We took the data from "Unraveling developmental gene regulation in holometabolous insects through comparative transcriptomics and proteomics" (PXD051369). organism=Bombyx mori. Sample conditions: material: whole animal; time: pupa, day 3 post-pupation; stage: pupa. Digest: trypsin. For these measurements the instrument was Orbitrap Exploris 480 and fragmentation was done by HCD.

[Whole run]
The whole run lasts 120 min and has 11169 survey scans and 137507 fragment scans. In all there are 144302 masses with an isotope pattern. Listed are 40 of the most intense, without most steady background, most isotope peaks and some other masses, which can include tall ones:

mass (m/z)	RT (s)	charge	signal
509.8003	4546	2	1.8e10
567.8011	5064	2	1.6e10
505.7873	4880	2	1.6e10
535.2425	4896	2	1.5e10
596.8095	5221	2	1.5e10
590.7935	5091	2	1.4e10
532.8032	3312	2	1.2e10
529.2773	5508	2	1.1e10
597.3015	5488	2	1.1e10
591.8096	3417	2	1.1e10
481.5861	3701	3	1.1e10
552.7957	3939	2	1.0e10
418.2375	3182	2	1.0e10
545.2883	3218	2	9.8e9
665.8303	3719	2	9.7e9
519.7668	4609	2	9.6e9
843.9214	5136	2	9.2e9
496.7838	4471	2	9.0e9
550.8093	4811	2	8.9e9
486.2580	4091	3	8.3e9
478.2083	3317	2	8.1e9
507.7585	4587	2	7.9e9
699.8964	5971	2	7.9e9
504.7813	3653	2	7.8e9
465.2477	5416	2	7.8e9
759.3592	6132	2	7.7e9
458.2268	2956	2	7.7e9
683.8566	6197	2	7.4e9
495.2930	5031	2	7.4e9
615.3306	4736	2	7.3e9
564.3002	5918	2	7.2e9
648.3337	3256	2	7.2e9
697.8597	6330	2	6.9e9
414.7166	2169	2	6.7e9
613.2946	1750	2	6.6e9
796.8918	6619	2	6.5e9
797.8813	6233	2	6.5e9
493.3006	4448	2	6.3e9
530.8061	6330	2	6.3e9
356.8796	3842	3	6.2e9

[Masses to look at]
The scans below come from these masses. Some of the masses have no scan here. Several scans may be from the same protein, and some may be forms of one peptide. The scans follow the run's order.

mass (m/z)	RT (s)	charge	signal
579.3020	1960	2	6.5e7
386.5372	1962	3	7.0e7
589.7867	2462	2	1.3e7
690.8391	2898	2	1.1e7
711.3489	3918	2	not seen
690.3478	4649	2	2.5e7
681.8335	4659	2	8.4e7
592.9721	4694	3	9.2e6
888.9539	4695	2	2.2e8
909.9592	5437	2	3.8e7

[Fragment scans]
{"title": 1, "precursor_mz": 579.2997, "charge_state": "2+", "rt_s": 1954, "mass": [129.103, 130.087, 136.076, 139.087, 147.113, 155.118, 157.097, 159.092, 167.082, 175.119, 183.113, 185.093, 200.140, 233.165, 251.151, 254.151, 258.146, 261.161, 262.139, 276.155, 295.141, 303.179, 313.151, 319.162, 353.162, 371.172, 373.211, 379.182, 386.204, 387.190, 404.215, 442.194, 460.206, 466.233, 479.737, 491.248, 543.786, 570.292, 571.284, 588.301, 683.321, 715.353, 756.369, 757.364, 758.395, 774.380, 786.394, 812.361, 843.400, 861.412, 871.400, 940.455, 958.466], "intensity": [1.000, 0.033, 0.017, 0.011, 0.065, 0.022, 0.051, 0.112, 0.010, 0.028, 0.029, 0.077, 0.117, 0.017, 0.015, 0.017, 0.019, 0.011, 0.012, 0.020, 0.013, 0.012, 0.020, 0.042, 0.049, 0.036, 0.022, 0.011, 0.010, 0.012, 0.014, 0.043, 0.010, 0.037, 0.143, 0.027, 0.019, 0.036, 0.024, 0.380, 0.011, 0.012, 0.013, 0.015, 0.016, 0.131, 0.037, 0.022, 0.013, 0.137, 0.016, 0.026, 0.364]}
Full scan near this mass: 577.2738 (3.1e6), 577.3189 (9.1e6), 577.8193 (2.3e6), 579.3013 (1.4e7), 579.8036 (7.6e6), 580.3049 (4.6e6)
Leading candidate: AKPSWPSQEK [very high, 99%]
Fragment assignments: [(129.103, "y1-18"), (130.087, "y1-17"), (147.113, "y1"), (157.097, "internal PS-28"), (159.092, "imm. W"), (167.082, "internal PS-18"), (183.113, "b2-17"), (185.093, "internal PS"), (200.140, "b2"), (258.146, "y2-18"), (276.155, "y2"), (295.141, "internal PSQ-18"), (313.151, "internal PSQ"), (353.162, "internal PSW-18"), (371.172, "internal PSW"), (379.182, "y6-17(2+)"), (386.204, "y3-18"), (387.190, "y3-17"), (404.215, "y3"), (442.194, "internal PSQE"), (479.737, "y8(2+)"), (491.248, "y4"), (543.786, "y9(2+)"), (588.301, "y5"), (683.321, "internal PSWPSQ"), (756.369, "y6-18"), (774.380, "y6"), (843.400, "y7-18"), (861.412, "y7"), (940.455, "y8-18"), (958.466, "y8")]

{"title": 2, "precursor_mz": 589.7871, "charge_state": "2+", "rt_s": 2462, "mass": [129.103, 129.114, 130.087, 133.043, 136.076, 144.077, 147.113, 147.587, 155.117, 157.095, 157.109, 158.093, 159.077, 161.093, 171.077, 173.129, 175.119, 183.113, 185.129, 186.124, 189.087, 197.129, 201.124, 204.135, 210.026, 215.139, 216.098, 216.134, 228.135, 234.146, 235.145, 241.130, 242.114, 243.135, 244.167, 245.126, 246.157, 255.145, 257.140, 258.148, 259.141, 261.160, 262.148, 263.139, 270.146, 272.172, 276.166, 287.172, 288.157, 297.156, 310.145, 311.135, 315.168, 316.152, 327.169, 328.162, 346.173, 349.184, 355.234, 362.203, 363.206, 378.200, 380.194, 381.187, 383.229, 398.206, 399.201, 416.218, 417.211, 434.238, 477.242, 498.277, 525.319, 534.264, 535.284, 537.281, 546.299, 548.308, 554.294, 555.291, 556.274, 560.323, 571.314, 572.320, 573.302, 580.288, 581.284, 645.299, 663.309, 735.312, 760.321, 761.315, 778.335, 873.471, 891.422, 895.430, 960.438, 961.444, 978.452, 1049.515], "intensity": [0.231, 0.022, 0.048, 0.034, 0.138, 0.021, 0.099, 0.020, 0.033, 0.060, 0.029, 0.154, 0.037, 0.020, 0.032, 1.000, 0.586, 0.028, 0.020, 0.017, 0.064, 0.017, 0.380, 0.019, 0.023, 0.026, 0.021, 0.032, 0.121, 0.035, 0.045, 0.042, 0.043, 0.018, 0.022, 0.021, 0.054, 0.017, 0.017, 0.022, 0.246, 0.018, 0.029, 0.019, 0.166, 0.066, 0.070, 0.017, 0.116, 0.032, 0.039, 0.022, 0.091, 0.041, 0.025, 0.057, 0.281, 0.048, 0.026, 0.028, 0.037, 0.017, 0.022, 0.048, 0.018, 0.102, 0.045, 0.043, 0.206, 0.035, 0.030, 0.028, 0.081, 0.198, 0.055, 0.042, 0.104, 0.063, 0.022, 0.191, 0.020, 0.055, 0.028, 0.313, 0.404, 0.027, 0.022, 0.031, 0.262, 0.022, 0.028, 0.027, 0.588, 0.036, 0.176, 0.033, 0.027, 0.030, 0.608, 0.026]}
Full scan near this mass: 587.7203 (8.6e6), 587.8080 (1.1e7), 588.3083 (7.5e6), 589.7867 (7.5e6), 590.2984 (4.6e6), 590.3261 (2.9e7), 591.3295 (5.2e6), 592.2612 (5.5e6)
Leading candidate: SLSIDEGQSSR [very high, 99%]
Fragment assignments: [(129.114, "imm. R"), (157.109, "y1-18"), (158.093, "y1-17"), (173.129, "a2"), (175.119, "y1"), (183.113, "b2-18"), (201.124, "b2"), (216.098, "internal QS"), (245.126, "y2-17"), (270.146, "b3-18"), (288.157, "b3"), (316.152, "internal SID"), (349.184, "y3"), (383.229, "b4-18"), (477.242, "y4"), (534.264, "y5"), (663.309, "y6"), (760.321, "y7-18"), (761.315, "y7-17"), (778.335, "y7"), (891.422, "y8"), (960.438, "y9-18"), (961.444, "y9-18+i"), (978.452, "y9")]

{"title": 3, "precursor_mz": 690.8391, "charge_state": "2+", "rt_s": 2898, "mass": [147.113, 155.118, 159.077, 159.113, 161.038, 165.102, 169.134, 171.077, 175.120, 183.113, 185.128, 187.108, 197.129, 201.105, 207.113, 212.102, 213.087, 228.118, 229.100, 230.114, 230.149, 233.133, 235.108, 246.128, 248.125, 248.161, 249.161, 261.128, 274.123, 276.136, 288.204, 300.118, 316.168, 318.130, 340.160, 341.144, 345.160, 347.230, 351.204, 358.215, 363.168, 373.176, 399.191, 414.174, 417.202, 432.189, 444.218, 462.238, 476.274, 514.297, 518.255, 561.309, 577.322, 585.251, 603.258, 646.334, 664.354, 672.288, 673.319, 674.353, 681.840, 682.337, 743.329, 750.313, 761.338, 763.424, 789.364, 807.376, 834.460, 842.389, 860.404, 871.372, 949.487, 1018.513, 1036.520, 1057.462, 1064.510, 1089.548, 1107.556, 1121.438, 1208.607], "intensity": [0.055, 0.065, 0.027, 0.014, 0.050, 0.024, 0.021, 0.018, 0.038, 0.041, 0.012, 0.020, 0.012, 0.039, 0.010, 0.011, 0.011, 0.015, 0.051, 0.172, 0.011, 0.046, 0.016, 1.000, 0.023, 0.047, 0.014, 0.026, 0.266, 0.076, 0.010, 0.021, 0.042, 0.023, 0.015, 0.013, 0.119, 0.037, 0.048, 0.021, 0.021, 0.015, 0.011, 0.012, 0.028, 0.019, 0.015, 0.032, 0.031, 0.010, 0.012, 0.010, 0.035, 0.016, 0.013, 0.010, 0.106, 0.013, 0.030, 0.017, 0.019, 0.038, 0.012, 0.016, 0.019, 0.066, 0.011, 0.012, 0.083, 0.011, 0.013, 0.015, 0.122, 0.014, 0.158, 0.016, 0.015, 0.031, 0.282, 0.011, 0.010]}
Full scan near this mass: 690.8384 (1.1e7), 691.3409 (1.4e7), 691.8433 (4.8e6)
Leading candidate: C(cam)IASN(deam)AVSTEVTK [very high, 99%]
Fragment assignments: [(147.113, "y1"), (159.077, "internal AS"), (159.113, "internal VS-28"), (185.128, "internal IA"), (187.108, "internal VS"), (230.149, "y2-18"), (246.128, "a2"), (248.161, "y2"), (274.123, "b2"), (300.118, "internal STE-18"), (318.130, "internal STE"), (345.160, "b3"), (347.230, "y3"), (373.176, "internal SN(deam)AV"), (417.202, "internal VSTE"), (432.189, "b4"), (476.274, "y4"), (577.322, "y5"), (664.354, "y6"), (681.840, "parent-18(2+)"), (763.424, "y7"), (834.460, "y8"), (949.487, "y9"), (1018.513, "y10-18"), (1036.520, "y10"), (1089.548, "y11-18"), (1107.556, "y11")]

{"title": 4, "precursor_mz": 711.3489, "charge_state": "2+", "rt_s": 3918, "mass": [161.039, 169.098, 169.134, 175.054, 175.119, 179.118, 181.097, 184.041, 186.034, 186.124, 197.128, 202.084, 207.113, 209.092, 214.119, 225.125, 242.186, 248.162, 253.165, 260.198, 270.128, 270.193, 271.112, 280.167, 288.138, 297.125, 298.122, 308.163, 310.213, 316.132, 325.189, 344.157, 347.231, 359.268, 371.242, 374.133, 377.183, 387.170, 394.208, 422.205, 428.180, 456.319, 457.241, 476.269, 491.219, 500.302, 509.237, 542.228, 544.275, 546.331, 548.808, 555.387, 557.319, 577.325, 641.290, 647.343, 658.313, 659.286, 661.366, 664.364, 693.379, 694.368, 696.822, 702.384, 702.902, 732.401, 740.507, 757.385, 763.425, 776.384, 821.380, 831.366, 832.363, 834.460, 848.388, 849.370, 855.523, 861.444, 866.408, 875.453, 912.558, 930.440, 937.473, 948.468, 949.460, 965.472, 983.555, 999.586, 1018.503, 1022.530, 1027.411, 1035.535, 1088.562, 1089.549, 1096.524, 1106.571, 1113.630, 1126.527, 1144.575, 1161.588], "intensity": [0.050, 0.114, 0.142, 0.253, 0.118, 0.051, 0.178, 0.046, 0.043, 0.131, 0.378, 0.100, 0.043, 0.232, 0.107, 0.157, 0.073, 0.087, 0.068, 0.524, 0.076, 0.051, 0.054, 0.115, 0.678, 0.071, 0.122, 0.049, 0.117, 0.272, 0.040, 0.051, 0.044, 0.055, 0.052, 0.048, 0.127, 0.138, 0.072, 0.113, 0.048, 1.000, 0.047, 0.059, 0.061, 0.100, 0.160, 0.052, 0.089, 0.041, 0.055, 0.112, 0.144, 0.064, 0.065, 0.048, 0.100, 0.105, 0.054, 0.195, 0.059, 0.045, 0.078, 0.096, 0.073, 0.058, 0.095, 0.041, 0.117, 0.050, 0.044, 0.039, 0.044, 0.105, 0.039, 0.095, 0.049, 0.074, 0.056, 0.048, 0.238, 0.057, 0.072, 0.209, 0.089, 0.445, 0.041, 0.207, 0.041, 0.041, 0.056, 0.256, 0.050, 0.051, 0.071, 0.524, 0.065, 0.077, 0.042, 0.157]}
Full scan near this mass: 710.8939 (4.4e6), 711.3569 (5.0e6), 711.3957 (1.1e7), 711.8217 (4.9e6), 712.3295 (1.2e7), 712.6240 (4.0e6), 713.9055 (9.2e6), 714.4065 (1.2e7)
Against scan 3, the neutral mass is about 41.02 Da heavier. Recurring here: scan 3's y2, y3, y4, y5, y6, y7 and y8.
Leading candidate: (ac)-C(cam)IASNAVSTEVTK [moderate, 65%]
Fragment assignments: [(175.054, "a1"), (248.162, "y2"), (288.138, "a2"), (298.122, "b2-18"), (316.132, "b2"), (344.157, "internal ASNA"), (347.231, "y3"), (387.170, "b3"), (476.269, "y4"), (577.325, "y5"), (659.286, "b6"), (664.364, "y6"), (763.425, "y7"), (834.460, "y8"), (1018.503, "y10-17"), (1035.535, "y10"), (1088.562, "y11-18"), (1089.549, "y11-17"), (1106.571, "y11")]

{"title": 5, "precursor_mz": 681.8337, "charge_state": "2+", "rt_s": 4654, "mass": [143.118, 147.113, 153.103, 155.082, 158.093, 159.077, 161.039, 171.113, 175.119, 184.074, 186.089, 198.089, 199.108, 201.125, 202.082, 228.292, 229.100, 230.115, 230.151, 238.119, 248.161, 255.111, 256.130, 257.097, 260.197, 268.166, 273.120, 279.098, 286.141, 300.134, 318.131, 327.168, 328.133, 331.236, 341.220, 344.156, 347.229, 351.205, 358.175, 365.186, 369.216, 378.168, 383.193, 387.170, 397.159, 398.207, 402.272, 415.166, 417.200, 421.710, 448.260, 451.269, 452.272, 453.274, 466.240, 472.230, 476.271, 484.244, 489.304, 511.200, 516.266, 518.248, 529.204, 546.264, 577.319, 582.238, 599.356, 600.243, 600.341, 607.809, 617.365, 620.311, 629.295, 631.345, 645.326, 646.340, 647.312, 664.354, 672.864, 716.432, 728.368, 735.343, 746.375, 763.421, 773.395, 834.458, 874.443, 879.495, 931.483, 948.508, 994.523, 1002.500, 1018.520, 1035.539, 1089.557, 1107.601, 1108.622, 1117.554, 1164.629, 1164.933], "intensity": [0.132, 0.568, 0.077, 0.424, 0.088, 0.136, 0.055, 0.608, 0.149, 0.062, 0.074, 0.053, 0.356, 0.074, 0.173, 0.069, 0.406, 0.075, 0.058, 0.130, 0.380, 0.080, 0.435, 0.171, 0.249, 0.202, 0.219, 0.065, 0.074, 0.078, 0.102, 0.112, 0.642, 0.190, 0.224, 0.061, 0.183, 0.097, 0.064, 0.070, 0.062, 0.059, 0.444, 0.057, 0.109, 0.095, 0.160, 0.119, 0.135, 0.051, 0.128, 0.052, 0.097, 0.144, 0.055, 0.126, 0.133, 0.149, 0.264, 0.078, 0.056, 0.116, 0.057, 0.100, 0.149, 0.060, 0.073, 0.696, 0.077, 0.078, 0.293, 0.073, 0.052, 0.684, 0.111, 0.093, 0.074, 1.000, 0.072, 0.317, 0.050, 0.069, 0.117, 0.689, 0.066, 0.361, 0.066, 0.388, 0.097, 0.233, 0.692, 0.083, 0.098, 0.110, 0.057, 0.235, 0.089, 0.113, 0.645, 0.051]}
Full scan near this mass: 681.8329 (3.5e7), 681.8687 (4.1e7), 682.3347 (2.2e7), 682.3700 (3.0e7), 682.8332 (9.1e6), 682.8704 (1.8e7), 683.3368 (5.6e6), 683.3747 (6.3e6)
Against scan 3, this peptide measures about 18.01 Da lighter. Shared peaks include scan 3's y1, y2, y3, y4, y5, y6, y7 and y8.
Leading candidate: C(pyrocam)IASNAVSTEVTK [moderate, 75%]
Fragment assignments: [(147.113, "y1"), (229.100, "a2"), (230.151, "y2-18"), (248.161, "y2"), (255.111, "internal ASN-18"), (257.097, "b2"), (273.120, "internal ASN"), (300.134, "a3"), (318.131, "internal STE"), (328.133, "b3"), (344.156, "internal ASNA"), (347.229, "y3"), (387.170, "a4"), (397.159, "b4-18"), (415.166, "b4"), (417.200, "internal VSTE"), (466.240, "y9-17(2+)"), (476.271, "y4"), (511.200, "b5-18"), (529.204, "b5"), (577.319, "y5"), (582.238, "b6-18"), (600.243, "b6"), (646.340, "y6-18"), (664.354, "y6"), (763.421, "y7"), (834.458, "y8"), (931.483, "y9-17"), (948.508, "y9"), (1018.520, "y10-17"), (1035.539, "y10"), (1089.557, "y11-17")]

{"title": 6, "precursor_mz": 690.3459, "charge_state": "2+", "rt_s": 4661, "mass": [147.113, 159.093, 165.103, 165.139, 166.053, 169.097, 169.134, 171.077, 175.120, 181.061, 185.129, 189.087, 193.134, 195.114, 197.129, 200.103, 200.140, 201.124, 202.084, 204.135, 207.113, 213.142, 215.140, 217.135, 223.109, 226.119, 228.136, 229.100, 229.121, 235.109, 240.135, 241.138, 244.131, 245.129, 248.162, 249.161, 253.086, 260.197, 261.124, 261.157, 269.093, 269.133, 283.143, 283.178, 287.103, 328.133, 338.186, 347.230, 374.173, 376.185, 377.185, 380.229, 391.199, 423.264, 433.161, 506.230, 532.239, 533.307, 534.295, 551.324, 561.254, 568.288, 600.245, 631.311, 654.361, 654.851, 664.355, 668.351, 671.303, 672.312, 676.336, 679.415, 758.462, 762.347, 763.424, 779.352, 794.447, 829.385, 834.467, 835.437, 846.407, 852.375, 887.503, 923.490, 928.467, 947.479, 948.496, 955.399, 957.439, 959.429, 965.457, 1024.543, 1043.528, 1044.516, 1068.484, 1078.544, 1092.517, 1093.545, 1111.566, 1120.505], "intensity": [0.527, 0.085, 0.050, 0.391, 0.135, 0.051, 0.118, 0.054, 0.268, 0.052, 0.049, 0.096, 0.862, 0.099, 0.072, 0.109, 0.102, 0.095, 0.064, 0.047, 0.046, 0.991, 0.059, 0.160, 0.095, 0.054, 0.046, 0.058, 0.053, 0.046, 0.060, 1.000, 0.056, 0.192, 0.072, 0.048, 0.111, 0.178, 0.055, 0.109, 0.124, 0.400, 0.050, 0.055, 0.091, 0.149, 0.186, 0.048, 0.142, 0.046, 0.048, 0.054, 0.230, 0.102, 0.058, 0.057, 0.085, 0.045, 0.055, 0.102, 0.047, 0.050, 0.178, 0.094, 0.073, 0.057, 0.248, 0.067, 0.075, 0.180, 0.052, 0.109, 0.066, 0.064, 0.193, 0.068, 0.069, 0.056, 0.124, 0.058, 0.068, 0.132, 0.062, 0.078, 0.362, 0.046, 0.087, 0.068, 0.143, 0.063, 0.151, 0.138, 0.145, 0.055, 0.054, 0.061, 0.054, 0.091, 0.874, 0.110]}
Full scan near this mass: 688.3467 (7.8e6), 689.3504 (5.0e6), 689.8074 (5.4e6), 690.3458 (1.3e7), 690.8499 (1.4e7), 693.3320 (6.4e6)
Relative to scan 3, the neutral mass is about 0.99 Da lighter. Shared peaks include scan 3's y1, y2, y3, y6, y7 and y8. Shifted by that mass: scan 3's y9 to 948.496.
Leading candidate: C(cam)IASNAVSTEVTK [high, 90%]
Fragment assignments: [(147.113, "y1"), (248.162, "y2"), (347.230, "y3"), (600.245, "b6-17"), (664.355, "y6"), (763.424, "y7"), (834.467, "y8"), (948.496, "y9")]

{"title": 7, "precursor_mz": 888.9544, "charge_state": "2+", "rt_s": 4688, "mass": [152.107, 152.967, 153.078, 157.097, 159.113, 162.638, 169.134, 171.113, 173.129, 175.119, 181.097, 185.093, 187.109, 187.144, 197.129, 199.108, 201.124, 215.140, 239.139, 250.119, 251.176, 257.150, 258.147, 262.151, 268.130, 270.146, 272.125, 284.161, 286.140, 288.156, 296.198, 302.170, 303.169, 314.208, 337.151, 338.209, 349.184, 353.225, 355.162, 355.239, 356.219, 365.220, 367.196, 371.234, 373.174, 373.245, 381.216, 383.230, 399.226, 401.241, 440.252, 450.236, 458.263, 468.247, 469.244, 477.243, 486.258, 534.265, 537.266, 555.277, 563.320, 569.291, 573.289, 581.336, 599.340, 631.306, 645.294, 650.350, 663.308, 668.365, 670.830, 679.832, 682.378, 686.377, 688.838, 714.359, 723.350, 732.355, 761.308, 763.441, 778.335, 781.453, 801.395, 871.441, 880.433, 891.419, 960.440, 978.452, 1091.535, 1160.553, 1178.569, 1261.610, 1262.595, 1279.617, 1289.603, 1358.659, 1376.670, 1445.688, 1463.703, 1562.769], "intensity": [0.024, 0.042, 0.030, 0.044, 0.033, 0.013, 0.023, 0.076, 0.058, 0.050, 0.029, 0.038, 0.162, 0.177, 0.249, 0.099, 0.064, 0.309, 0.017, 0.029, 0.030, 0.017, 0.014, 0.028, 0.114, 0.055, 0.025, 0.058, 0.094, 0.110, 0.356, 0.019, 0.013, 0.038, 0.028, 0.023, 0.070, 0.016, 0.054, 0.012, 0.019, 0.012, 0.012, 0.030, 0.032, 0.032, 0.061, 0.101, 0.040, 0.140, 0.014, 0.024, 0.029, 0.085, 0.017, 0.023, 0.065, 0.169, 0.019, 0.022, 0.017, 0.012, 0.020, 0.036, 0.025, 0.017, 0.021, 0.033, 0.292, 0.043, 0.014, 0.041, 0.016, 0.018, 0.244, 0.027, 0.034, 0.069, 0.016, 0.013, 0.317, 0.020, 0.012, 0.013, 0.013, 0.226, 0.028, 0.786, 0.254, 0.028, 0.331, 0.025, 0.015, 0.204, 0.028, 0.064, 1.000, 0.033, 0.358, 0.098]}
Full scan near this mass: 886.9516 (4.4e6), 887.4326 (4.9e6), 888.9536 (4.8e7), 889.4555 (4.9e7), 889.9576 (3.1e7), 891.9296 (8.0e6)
Relative to scan 2, this peptide measures about 598.33 Da heavier. The peaks in common include that scan's y1, y3, y4, y5, y6, y7, y8 and y9.
Leading candidate: LTVSPTSLSIDEGQSSR [very high, 99%]
Fragment assignments: [(157.097, "internal SP-28"), (159.113, "internal VS-28"), (171.113, "internal PT-28"), (173.129, "internal TV-28"), (175.119, "y1"), (181.097, "internal PT-18"), (185.093, "internal SP"), (187.109, "internal VS"), (187.144, "a2"), (197.129, "b2-18"), (199.108, "internal PT"), (201.124, "internal TV"), (215.140, "b2"), (262.151, "y2"), (268.130, "internal SPT-18"), (270.146, "internal TVS-18"), (284.161, "internal VSP"), (286.140, "internal SPT"), (288.156, "internal TVS"), (296.198, "b3-18"), (302.170, "internal TSL"), (314.208, "b3"), (349.184, "y3"), (373.174, "internal SPTS"), (373.245, "a4"), (383.230, "b4-18"), (399.226, "internal PTSL"), (401.241, "b4"), (477.243, "y4"), (486.258, "internal PTSLS"), (534.265, "y5"), (537.266, "y10-18(2+)"), (581.336, "b6-18"), (599.340, "b6"), (631.306, "y12-18(2+)"), (645.294, "y6-18"), (663.308, "y6"), (668.365, "b7-18"), (679.832, "y13-18(2+)"), (686.377, "b7"), (688.838, "y13(2+)"), (723.350, "y14-18(2+)"), (732.355, "y14(2+)"), (761.308, "y7-17"), (778.335, "y7"), (781.453, "b8-18"), (880.433, "parent-17(2+)"), (891.419, "y8"), (960.440, "y9-18"), (978.452, "y9"), (1091.535, "y10"), (1160.553, "y11-18"), (1178.569, "y11"), (1261.610, "y12-18"), (1262.595, "y12-17"), (1279.617, "y12"), (1358.659, "y13-18"), (1376.670, "y13"), (1445.688, "y14-18"), (1463.703, "y14"), (1562.769, "y15")]

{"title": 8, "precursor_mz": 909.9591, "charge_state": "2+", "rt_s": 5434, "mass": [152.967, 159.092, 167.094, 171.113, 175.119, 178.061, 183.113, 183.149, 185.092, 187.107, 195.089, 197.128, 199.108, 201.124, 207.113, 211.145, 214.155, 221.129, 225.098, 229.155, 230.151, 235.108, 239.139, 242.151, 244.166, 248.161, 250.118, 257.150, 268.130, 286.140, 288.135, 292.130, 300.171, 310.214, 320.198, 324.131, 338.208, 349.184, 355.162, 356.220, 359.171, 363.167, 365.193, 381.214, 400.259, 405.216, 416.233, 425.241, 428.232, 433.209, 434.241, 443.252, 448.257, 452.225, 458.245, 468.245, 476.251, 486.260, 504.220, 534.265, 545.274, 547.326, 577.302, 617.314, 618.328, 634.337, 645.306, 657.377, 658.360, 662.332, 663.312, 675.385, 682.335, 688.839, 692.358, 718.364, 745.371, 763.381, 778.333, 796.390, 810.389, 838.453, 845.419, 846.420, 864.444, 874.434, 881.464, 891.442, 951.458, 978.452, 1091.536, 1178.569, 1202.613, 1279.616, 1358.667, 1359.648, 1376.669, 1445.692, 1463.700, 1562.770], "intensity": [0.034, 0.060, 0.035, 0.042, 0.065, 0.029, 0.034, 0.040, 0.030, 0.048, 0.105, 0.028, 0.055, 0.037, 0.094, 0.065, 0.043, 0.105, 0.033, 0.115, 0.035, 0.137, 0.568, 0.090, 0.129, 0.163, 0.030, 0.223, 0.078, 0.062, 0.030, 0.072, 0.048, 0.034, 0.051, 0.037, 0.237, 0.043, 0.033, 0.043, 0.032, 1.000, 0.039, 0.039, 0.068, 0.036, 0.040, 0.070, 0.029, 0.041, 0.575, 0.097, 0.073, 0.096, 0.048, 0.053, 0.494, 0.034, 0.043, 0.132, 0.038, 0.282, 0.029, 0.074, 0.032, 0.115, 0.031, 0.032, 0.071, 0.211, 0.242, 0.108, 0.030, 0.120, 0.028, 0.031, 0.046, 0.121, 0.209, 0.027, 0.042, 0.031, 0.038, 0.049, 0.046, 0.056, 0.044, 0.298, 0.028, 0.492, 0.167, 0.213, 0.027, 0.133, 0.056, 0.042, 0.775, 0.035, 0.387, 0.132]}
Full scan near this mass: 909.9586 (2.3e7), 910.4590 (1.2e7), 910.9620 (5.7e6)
Compared with scan 7, this peptide measures about 42.01 Da heavier. Recurring here: scan 7's y9, y10, y11, y12, y13, y13(2+), y14 and y15. Moved by the same mass: that scan's b2 to 257.150, b3 to 356.220, b4 to 443.252.
Leading candidate: (ac)-LTVSPTSLSIDEGQSSR [high, 85%]
Fragment assignments: [(171.113, "internal PT-28"), (175.119, "y1"), (183.113, "internal TV-18"), (185.092, "internal SP"), (187.107, "internal VS"), (199.108, "internal PT"), (201.124, "internal TV"), (229.155, "a2"), (239.139, "b2-18"), (257.150, "b2"), (268.130, "internal SPT-18"), (286.140, "internal SPT"), (338.208, "b3-18"), (349.184, "y3"), (356.220, "b3"), (425.241, "b4-18"), (443.252, "b4"), (486.260, "internal PTSLS"), (534.265, "y5"), (663.312, "y6"), (688.839, "y13(2+)"), (778.333, "y7"), (978.452, "y9"), (1091.536, "y10"), (1178.569, "y11"), (1279.616, "y12"), (1358.667, "y13-18"), (1359.648, "y13-17"), (1376.669, "y13"), (1445.692, "y14-18"), (1463.700, "y14"), (1562.770, "y15")]

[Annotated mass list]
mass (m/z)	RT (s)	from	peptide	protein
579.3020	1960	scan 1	AKPSWPSQEK	Hemolin (A0A8R2R804)
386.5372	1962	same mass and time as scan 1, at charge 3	AKPSWPSQEK	Hemolin (A0A8R2R804)
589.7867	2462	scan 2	SLSIDEGQSSR	Hemolin (A0A8R2R804)
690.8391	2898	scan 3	C(cam)IASN(deam)AVSTEVTK	Hemolin (A0A8R2R804)
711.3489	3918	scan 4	(ac)-C(cam)IASNAVSTEVTK (uncertain)	Hemolin (A0A8R2R804), if the peptide is right
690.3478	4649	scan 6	C(cam)IASNAVSTEVTK	Hemolin (A0A8R2R804)
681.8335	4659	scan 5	C(pyrocam)IASNAVSTEVTK (uncertain)	Hemolin (A0A8R2R804), if the peptide is right
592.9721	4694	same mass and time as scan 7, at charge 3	LTVSPTSLSIDEGQSSR	Hemolin (A0A8R2R804)
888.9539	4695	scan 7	LTVSPTSLSIDEGQSSR	Hemolin (A0A8R2R804)
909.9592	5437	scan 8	(ac)-LTVSPTSLSIDEGQSSR	Hemolin (A0A8R2R804)

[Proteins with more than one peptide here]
- Scans 1, 2, 3, 6, 7 and 8: 4 peptides of Hemolin (A0A8R2R804). These scans cover residues 2590-2602 and 2609-2635 of its 4228 residues. Scans 4 and 5 may belong here too.